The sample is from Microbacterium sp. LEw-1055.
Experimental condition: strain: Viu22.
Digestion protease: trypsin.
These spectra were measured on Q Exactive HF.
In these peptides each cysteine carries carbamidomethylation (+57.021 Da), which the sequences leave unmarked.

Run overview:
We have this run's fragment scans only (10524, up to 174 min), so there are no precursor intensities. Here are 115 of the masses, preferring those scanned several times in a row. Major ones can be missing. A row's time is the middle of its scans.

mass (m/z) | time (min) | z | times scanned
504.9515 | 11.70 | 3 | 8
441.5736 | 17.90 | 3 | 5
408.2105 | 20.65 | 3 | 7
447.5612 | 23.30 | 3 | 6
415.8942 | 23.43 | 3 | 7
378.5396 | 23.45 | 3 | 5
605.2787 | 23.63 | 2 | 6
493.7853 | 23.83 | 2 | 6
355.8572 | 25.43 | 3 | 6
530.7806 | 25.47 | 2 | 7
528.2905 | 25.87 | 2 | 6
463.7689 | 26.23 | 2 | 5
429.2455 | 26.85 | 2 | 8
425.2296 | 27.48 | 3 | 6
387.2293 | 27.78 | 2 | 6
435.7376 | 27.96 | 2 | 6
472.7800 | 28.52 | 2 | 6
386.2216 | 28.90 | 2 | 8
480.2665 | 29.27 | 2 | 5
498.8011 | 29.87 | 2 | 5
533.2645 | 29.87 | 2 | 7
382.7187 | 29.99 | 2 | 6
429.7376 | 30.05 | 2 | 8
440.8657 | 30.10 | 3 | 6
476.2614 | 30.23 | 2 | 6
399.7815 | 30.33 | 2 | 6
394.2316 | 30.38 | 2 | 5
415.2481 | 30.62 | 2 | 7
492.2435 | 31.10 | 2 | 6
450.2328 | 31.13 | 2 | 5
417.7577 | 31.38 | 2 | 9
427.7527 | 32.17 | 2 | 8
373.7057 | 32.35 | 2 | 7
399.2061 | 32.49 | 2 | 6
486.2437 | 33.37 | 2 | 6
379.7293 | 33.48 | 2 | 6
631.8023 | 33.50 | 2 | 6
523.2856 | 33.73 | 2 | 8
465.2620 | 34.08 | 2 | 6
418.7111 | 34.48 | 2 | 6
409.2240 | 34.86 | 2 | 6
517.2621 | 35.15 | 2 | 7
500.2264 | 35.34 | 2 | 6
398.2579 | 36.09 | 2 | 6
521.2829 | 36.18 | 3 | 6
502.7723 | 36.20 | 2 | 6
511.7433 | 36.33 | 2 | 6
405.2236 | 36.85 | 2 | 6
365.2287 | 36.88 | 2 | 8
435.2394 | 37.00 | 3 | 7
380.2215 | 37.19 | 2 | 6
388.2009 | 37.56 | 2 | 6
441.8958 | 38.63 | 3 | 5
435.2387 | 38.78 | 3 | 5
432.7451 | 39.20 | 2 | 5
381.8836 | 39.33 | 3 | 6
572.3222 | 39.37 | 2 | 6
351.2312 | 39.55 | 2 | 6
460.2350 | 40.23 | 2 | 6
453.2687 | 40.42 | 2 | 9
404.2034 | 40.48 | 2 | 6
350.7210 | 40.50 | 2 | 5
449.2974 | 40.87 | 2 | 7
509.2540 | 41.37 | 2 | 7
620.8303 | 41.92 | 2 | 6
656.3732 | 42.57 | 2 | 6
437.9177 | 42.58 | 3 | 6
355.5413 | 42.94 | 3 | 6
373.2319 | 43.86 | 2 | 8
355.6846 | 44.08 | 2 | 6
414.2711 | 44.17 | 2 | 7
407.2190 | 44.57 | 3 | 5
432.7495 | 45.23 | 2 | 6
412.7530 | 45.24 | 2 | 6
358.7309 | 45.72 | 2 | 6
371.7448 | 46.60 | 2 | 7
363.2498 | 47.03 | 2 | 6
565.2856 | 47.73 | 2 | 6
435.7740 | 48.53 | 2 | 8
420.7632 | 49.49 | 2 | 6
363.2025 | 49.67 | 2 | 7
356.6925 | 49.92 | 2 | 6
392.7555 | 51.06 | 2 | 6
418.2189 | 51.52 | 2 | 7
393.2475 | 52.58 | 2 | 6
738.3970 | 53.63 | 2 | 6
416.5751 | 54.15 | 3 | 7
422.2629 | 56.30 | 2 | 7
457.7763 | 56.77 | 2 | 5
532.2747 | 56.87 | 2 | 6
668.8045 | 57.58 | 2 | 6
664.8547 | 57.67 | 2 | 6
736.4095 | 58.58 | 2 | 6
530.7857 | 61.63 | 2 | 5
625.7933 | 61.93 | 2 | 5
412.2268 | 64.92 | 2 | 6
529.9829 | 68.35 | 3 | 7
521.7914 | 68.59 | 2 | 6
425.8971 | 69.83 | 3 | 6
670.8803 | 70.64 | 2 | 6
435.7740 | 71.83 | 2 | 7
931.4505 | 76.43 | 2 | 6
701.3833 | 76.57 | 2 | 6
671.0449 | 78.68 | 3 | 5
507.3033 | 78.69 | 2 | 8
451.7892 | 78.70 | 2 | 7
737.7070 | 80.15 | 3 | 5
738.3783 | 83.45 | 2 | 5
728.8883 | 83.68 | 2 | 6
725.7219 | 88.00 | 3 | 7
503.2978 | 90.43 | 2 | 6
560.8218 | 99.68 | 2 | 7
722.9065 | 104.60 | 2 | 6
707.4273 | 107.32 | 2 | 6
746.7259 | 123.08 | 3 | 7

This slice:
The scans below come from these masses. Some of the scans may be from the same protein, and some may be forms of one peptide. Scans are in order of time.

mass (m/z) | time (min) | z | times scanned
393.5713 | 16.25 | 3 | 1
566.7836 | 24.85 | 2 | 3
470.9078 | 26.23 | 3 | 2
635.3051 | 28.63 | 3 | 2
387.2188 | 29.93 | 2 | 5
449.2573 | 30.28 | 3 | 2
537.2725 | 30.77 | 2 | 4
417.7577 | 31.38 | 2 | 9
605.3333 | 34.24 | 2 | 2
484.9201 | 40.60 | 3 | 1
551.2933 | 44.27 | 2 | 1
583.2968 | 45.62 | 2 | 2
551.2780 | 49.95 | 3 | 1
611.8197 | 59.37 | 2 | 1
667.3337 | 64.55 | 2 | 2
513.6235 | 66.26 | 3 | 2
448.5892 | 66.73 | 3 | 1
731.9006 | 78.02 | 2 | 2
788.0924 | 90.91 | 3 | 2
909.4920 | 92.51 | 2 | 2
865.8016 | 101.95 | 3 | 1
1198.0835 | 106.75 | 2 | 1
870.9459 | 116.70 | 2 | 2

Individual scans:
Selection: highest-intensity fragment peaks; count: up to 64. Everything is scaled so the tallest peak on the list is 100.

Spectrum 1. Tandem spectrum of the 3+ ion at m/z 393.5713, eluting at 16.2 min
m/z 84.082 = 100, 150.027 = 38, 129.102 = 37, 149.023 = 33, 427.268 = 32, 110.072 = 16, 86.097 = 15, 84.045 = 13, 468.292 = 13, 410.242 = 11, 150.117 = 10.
Identified fragments: 468.292 (y(4)); 427.268 (b(4)); 129.102 (y(1)-H2O); 410.242 (b(4)-NH3); 84.045 (immonium Q-NH3); 84.082 (immonium K-NH3); 86.097 (immonium L/I); 110.072 (immonium H)
Interpretation: KNIAVGQAHIK [low]
Source protein: Small ribosomal subunit protein uS11 (rpsK, A0A147F509, Microbacterium testaceum), if the peptide is right

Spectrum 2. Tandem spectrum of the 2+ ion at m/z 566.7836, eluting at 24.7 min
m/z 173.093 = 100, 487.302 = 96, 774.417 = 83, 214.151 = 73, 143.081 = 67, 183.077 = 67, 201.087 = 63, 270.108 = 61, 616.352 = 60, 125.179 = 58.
Identified fragments: 487.302 (y(5)); 616.352 (y(6) +E); 774.417 (y(8) +SA); 201.087 (b(2) +EA); 183.077 (b(2)-H2O); 270.108 (b(3)-H2O); 173.093 (a(2)); 143.081 (internal-AA)
Interpretation: EASASAEAAAVR [high]

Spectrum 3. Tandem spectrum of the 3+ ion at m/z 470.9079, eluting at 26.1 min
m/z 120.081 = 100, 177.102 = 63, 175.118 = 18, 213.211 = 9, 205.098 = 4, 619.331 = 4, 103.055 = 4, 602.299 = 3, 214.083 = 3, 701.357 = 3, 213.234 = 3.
Identified fragments: 175.118 (y(1) +R); 619.331 (y(6)); 205.098 (b(2) +GF); 602.299 (y(6)-NH3); 701.357 (y(7)-NH3); 177.102 (a(2)); 120.081 (immonium F)
Interpretation: GFSSGSAVVSGGSRR [low]
Source protein: Keratin, type II cytoskeletal 2 epidermal (KRT2, P35908, Homo sapiens) (or a close relative), a common contaminant, if the peptide is right

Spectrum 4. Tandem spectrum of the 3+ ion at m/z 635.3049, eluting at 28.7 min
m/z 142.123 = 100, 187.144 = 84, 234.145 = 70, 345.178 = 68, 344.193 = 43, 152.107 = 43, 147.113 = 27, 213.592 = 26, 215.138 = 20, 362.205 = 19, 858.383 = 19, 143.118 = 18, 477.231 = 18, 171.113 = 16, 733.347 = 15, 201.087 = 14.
Identified fragments: 147.113 (y(1) +K); 234.145 (y(2) +S); 362.205 (y(3) +Q); 477.231 (y(4) +D); 733.347 (y(7) +GQA); 215.138 (b(2) +LT); 344.193 (y(3)-H2O); 345.178 (y(3)-NH3); 187.144 (a(2)); 201.087 (internal-EA)
Interpretation: LTDNERLEAEGQADQSK [high]

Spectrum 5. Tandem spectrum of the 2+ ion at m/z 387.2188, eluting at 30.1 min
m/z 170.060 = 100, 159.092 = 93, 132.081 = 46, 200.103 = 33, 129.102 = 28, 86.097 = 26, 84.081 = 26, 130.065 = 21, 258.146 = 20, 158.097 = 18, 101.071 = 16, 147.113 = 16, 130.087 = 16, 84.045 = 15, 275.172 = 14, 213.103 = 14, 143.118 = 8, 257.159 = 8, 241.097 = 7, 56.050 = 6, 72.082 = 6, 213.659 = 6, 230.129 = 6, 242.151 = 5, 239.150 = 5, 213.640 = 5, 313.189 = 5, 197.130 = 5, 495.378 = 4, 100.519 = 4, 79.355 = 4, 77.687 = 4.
Identified fragments: 147.113 (y(1) +K); 275.172 (y(3) +AG); 242.151 (b(3) +VAA); 313.189 (b(4) +A); 129.102 (y(1)-H2O); 130.087 (y(1)-NH3); 257.159 (y(3)-H2O); 258.146 (y(3)-NH3); 143.118 (a(2)); 72.082 (immonium V); 84.081 (immonium K-NH3); 159.092 (immonium W)
Interpretation: VAAAWAGK [high]
Source protein: YaeQ family protein (DC432_04510, A0A2T7WVA9, Microbacterium testaceum)

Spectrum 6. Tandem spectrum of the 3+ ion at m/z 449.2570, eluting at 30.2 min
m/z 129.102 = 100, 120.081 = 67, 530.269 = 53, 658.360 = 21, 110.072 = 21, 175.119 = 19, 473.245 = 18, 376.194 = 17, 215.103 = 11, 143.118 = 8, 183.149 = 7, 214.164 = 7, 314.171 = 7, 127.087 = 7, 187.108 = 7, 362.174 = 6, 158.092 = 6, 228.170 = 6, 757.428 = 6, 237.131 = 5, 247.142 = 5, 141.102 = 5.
Identified fragments: 175.119 (y(1) +R); 376.194 (y(4) +GSG); 473.245 (y(5) +P); 237.131 (y(5) 2+); 530.269 (y(6) +G); 658.360 (y(7) +K); 757.428 (y(8) +V); 228.170 (b(2) +KV); 158.092 (y(1)-NH3); 187.108 (internal-VD-CO); 215.103 (internal-VD); 247.142 (internal-VF); 314.171 (internal-VDV); 120.081 (immonium F)
Interpretation: KVDVFVKGPGSGR [very high]
Source protein: Small ribosomal subunit protein uS11 (rpsK, A0A147F509, Microbacterium testaceum)

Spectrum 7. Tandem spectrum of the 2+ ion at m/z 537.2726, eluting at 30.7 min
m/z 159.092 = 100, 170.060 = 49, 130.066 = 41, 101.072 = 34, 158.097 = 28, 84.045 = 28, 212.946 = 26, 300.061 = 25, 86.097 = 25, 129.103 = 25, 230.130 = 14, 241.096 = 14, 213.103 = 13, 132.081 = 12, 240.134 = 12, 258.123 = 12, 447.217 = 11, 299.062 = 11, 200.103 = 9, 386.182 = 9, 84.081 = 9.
Identified fragments: 447.217 (y(4)); 258.123 (b(2) +WA); 386.182 (b(3) +Q); 230.130 (a(2)); 84.045 (immonium E-H2O); 84.081 (immonium K-NH3); 86.097 (immonium L/I); 101.072 (immonium Q); 159.092 (immonium W)
Interpretation: WAQIQKENG [high]
Source protein: ATP synthase subunit beta (atpD, A0A4Y3QHD2, Microbacterium testaceum)

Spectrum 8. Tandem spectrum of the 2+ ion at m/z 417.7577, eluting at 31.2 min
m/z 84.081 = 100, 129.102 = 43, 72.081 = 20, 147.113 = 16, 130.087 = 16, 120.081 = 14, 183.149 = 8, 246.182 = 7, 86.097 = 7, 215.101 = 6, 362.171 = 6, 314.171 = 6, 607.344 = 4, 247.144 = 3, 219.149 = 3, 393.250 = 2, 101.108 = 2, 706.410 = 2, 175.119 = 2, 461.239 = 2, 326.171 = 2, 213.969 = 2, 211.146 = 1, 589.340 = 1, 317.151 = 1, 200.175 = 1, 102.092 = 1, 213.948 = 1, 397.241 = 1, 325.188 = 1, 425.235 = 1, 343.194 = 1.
Identified fragments: 147.113 (y(1) +K); 246.182 (y(2) +V); 393.250 (y(3) +F); 607.344 (y(5) +DV); 706.410 (y(6) +V); 343.194 (b(3) +KVD); 589.340 (b(5) +VF); 129.102 (y(1)-H2O); 130.087 (y(1)-NH3); 211.146 (b(2)-NH3); 325.188 (b(3)-H2O); 326.171 (b(3)-NH3); 425.235 (b(4)-NH3); 101.108 (a(1)); 200.175 (a(2)); 314.171 (internal-VDV); 362.171 (internal-DVF); 461.239 (internal-VDVF); 72.081 (immonium V); 84.081 (immonium K-NH3); 120.081 (immonium F)
Interpretation: KVDVFVK [very high]
Source protein: Small ribosomal subunit protein uS11 (rpsK, A0A147F509, Microbacterium testaceum)

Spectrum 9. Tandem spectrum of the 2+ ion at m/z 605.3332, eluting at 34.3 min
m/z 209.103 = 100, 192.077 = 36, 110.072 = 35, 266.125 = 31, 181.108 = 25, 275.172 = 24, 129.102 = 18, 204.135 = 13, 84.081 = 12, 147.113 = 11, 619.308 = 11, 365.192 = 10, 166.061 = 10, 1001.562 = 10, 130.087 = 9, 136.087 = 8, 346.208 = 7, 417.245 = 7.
Identified fragments: 147.113 (y(1) +K); 204.135 (y(2) +G); 275.172 (y(3) +A); 346.208 (y(4) +A); 417.245 (y(5) +A); 619.308 (y(7) +SD); 1001.562 (y(11)); 209.103 (b(2) +AH); 266.125 (b(3) +G); 365.192 (b(4) +V); 129.102 (y(1)-H2O); 130.087 (y(1)-NH3); 181.108 (a(2)); 84.081 (immonium K-NH3); 110.072 (immonium H)
Interpretation: AHGVLLSDAAAGK [very high]

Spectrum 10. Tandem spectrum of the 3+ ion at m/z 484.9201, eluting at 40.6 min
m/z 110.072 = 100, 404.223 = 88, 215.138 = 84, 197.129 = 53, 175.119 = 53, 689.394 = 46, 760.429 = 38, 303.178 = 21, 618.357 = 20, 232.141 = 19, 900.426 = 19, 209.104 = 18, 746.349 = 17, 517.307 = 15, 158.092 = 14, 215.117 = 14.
Identified fragments: 175.119 (y(1) +R); 232.141 (y(2) +G); 303.178 (y(3) +A); 404.223 (y(4) +T); 517.307 (y(5) +L); 618.357 (y(6) +T); 689.394 (y(7) +A); 760.429 (y(8) +A); 158.092 (y(1)-NH3); 215.117 (y(2)-NH3); 746.349 (b(7)-H2O); 215.138 (a(2)); 209.104 (internal-HA); 110.072 (immonium H)
Interpretation: ELSPEHAATLTAGR [very high]

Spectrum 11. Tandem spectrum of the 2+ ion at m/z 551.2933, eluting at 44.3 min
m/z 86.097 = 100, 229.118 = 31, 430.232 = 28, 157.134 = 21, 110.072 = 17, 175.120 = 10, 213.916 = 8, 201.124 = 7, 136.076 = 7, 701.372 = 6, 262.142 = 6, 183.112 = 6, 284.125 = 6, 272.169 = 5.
Identified fragments: 262.142 (y(2) +DK); 430.232 (y(4) +PA); 701.372 (y(7) +GLT); 229.118 (b(2) +LD); 201.124 (a(2)); 284.125 (internal-PAD); 86.097 (immonium L/I)
Interpretation: LDATGLTPADK [high]
Source protein: Helicase (RSA3_08570, A0A147F7Y0, Microbacterium testaceum)

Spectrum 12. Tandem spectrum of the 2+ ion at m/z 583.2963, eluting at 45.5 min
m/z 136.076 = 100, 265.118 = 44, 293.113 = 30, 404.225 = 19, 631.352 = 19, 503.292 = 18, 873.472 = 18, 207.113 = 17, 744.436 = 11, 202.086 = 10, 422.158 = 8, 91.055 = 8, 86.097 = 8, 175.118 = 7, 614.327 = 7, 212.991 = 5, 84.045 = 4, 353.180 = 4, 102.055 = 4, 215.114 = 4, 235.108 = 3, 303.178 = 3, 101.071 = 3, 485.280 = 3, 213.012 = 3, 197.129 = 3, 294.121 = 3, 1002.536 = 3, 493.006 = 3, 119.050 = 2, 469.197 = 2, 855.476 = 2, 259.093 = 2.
Identified fragments: 175.118 (y(1) +R); 303.178 (y(3) +AG); 404.225 (y(4) +T); 503.292 (y(5) +V); 631.352 (y(6) +Q); 744.436 (y(7) +L); 873.472 (y(8) +E); 1002.536 (y(9) +E); 293.113 (b(2) +YE); 422.158 (b(3) +E); 215.114 (y(2)-NH3); 485.280 (y(5)-H2O); 614.327 (y(6)-NH3); 855.476 (y(8)-H2O); 265.118 (a(2)); 259.093 (internal-EE); 84.045 (immonium E-H2O); 86.097 (immonium L/I); 101.071 (immonium Q); 102.055 (immonium E); 136.076 (immonium Y)
Interpretation: YEELQVTAGR [very high]
Source protein: Keratin, type II cytoskeletal 6A (KRT6A, P02538, Homo sapiens) (or a close relative), a common contaminant

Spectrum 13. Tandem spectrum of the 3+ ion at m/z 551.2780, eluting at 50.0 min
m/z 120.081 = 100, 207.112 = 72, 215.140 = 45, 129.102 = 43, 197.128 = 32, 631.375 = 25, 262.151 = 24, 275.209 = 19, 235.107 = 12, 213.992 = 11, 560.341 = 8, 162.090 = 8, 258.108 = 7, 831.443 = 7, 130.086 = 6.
Identified fragments: 275.209 (y(2) +KK); 560.341 (y(5) +ADV); 631.375 (y(6) +A); 831.443 (y(8) +EA); 129.102 (y(1)-H2O); 130.086 (y(1)-NH3); 215.140 (a(2)); 207.112 (internal-SF-CO); 235.107 (internal-SF); 258.108 (internal-AAD); 120.081 (immonium F)
Interpretation: ELSFETNEAAADVKK [high]

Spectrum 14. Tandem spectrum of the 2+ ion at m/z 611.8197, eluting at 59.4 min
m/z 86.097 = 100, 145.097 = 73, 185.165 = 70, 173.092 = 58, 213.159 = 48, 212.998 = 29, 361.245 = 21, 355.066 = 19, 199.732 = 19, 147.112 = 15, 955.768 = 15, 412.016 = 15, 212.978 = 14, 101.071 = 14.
Identified fragments: 147.112 (y(1) +K); 361.245 (y(3) +TL); 173.092 (b(2) +TA); 145.097 (a(2)); 86.097 (immonium L/I)
Interpretation: TAAENEFVTLK [low]
Source protein: Keratin, type II cytoskeletal 6A (KRT6A, P02538, Homo sapiens) (or a close relative), a common contaminant, if the peptide is right

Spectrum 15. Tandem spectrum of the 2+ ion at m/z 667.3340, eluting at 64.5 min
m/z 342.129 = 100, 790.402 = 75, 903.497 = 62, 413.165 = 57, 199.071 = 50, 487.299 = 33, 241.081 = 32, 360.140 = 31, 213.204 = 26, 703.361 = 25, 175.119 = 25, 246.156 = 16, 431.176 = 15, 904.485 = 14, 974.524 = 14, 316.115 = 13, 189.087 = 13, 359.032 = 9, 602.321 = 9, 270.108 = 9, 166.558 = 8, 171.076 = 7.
Identified fragments: 175.119 (y(1) +R); 246.156 (y(2) +A); 487.299 (y(4) +QI); 602.321 (y(5) +D); 790.402 (y(7) +ST); 903.497 (y(8) +L); 974.524 (y(9) +A); 360.140 (b(3) +(ac)-TDT); 431.176 (b(4) +A); 241.081 (b(2)-H2O); 342.129 (b(3)-H2O); 413.165 (b(4)-H2O); 171.076 (internal-ST-H2O); 189.087 (internal-ST)
Interpretation: (ac)-TDTALSTDQIAR [very high]

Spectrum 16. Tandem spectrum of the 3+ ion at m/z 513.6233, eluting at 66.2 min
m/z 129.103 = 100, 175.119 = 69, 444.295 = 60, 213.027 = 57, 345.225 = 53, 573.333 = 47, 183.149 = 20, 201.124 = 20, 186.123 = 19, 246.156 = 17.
Identified fragments: 175.119 (y(1) +R); 246.156 (y(2) +A); 345.225 (y(3) +V); 444.295 (y(4) +V); 573.333 (y(5) +E); 186.123 (b(2) +GK)
Interpretation: GKPLADGVDLEVVAR [high]

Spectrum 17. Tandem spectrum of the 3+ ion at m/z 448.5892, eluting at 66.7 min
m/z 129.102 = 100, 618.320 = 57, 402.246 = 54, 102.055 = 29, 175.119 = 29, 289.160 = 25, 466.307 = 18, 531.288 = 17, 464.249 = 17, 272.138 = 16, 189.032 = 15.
Identified fragments: 175.119 (y(1) +R); 289.160 (y(2) +N); 402.246 (y(3) +L); 531.288 (y(4) +E); 618.320 (y(5) +S); 272.138 (y(2)-NH3); 466.307 (b(4)-H2O); 102.055 (a(1))
Interpretation: EIKIEISELNR [high]
Source protein: Keratin, type II cytoskeletal 2 epidermal (KRT2, P35908, Homo sapiens) (or a close relative), a common contaminant

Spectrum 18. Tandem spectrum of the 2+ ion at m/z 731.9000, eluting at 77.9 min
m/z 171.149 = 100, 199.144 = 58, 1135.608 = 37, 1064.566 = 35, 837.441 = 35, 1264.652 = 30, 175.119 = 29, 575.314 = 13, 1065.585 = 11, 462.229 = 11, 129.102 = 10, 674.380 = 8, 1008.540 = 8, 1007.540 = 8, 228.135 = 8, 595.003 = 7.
Identified fragments: 175.119 (y(1) +R); 462.229 (y(4) +GTE); 575.314 (y(5) +L); 674.380 (y(6) +V); 837.441 (y(7) +Y); 1007.540 (y(9) +GL); 1064.566 (y(10) +G); 1135.608 (y(11) +A); 1264.652 (y(12) +E); 199.144 (b(2) +VV); 171.149 (a(2)); 228.135 (internal-GGL); 1008.540 (y(9) iso1)
Interpretation: VVEAGGLYVLGTER [very high]
Source protein: Protein translocase subunit SecA (secA, A0A147F6V5, Microbacterium testaceum)

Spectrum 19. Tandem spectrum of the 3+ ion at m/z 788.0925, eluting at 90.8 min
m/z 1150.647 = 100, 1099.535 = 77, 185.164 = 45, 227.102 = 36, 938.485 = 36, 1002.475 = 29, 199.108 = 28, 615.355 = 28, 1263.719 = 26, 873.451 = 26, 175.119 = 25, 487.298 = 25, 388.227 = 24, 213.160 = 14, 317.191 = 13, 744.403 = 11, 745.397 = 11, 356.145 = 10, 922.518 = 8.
Identified fragments: 175.119 (y(1) +R); 317.191 (y(3) +AA); 388.227 (y(4) +A); 487.298 (y(5) +V); 615.355 (y(6) +Q); 744.403 (y(7) +E); 873.451 (y(8) +E); 1002.475 (y(9) +E); 1099.535 (y(10) +P); 213.160 (b(2) +VL); 922.518 (b(8)); 1150.647 (b(10) +LD); 1263.719 (b(11) +L); 938.485 (b(16) 2+); 185.164 (a(2)); 199.108 (internal-PE-CO); 227.102 (internal-PE); 356.145 (internal-PEE)
Interpretation: VLVERPDLLDLPEEEQVAAAR [very high]

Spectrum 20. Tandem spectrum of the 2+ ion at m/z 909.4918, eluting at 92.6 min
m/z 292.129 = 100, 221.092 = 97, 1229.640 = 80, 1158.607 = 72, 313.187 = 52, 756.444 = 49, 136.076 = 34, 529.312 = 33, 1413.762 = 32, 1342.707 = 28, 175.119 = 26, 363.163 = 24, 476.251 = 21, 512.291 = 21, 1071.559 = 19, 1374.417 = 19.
Identified fragments: 175.119 (y(1) +R); 529.312 (y(5)); 756.444 (y(7) +QV); 1071.559 (y(10) +SLD); 1158.607 (y(11) +S); 1229.640 (y(12) +A); 1342.707 (y(13) +L); 1413.762 (y(14) +A); 221.092 (b(2) +YG); 292.129 (b(3) +A); 476.251 (b(5) +IA); 512.291 (y(5)-NH3); 313.187 (internal-GAIA); 136.076 (immonium Y)
Interpretation: YGAIALASSLDQVGPVTR [very high]
Source protein: Glutamyl-tRNA(Gln) amidotransferase subunit A (gatA, A0A4Y3QPV1, Microbacterium testaceum)

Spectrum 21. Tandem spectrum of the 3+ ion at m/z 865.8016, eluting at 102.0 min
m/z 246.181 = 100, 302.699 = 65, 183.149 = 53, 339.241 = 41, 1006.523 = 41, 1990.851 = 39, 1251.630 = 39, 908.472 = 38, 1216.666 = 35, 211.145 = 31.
Identified fragments: 246.181 (y(2) +VK); 908.472 (y(8)); 1251.630 (y(11) +ETI); 1006.523 (b(10)); 1216.666 (b(12) +PI); 183.149 (internal-PI-CO); 211.145 (internal-PI); 339.241 (internal-PIK)
Interpretation: KFTGVEGSTVPIKETIESFDAIVK [low]
Source protein: ATP synthase subunit beta (atpD, A0A4Y3QHD2, Microbacterium testaceum), if the peptide is right

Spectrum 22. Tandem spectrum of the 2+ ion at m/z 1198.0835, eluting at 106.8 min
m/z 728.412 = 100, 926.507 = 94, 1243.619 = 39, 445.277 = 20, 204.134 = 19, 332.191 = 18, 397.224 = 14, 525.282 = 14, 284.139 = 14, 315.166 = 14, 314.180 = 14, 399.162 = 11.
Identified fragments: 204.134 (y(2) +GK); 332.191 (y(3) +Q); 445.277 (y(4) +L); 728.412 (y(6) +PW); 926.507 (y(8) +PT); 1243.619 (y(11) +TTD); 314.180 (y(3)-H2O); 315.166 (y(3)-NH3); 284.139 (internal-PW); 397.224 (internal-PWL); 525.282 (internal-PWLQ)
Interpretation: AEGTNGSQFFITTDPTPWLQGK [high]
Source protein: Peptidyl-prolyl cis-trans isomerase (DC432_03995, A0A2T7WUV7, Microbacterium testaceum)

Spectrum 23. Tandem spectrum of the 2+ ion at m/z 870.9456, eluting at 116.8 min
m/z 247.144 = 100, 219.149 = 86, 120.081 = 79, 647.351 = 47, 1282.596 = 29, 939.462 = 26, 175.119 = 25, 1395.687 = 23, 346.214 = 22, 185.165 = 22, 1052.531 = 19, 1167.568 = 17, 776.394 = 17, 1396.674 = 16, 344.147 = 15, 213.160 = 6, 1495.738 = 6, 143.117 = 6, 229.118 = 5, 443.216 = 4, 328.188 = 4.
Identified fragments: 175.119 (y(1) +R); 647.351 (y(5)); 776.394 (y(6) +E); 939.462 (y(7) +Y); 1167.568 (y(9) +DL); 1282.596 (y(10) +D); 1395.687 (y(11) +I); 247.144 (b(2) +FV); 346.214 (b(3) +V); 219.149 (a(2)); 185.165 (internal-VI-CO); 213.160 (internal-VI); 229.118 (internal-ID); 328.188 (internal-VID); 344.147 (internal-IDD); 443.216 (internal-VIDD); 120.081 (immonium F)
Interpretation: FVVIDDLYEPFVER [very high]

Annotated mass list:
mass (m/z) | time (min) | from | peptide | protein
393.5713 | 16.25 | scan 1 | KNIAVGQAHIK (uncertain) | rpsK, if the peptide is right
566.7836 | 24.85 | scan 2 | EASASAEAAAVR | -
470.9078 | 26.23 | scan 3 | GFSSGSAVVSGGSRR (uncertain) | KRT2 of Homo sapiens (or a close relative), a contaminant, if the peptide is right
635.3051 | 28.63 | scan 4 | LTDNERLEAEGQADQSK | -
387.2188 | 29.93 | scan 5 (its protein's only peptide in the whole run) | VAAAWAGK | YaeQ family protein (A0A2T7WVA9) (rests on one peptide)
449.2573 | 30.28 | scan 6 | KVDVFVKGPGSGR | rpsK
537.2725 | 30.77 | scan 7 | WAQIQKENG | atpD
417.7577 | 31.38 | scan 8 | KVDVFVK | rpsK
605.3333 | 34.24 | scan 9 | AHGVLLSDAAAGK | -
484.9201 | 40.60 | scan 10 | ELSPEHAATLTAGR | -
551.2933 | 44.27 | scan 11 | LDATGLTPADK | Helicase (A0A147F7Y0)
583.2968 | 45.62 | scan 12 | YEELQVTAGR | KRT6A of Homo sapiens (or a close relative), a contaminant
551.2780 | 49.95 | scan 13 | ELSFETNEAAADVKK | -
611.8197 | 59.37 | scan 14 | TAAENEFVTLK (uncertain) | KRT6A of Homo sapiens (or a close relative), a contaminant, if the peptide is right
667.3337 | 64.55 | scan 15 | (ac)-TDTALSTDQIAR | -
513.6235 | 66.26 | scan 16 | GKPLADGVDLEVVAR | -
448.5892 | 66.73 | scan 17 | EIKIEISELNR | KRT2 of Homo sapiens (or a close relative), a contaminant
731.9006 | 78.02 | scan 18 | VVEAGGLYVLGTER | secA
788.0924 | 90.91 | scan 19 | VLVERPDLLDLPEEEQVAAAR | -
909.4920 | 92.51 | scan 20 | YGAIALASSLDQVGPVTR | gatA
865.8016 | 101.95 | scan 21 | KFTGVEGSTVPIKETIESFDAIVK (uncertain) | atpD, if the peptide is right
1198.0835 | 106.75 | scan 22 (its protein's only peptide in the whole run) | AEGTNGSQFFITTDPTPWLQGK | Peptidyl-prolyl cis-trans isomerase (A0A2T7WUV7) (rests on one peptide)
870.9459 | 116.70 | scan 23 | FVVIDDLYEPFVER | -

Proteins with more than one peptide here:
- Scans 6 and 8: 2 peptides of Small ribosomal subunit protein uS11 (rpsK, A0A147F509, Microbacterium testaceum). These scans cover residues 84-96 of its 132 residues. Scan 1 may belong here too.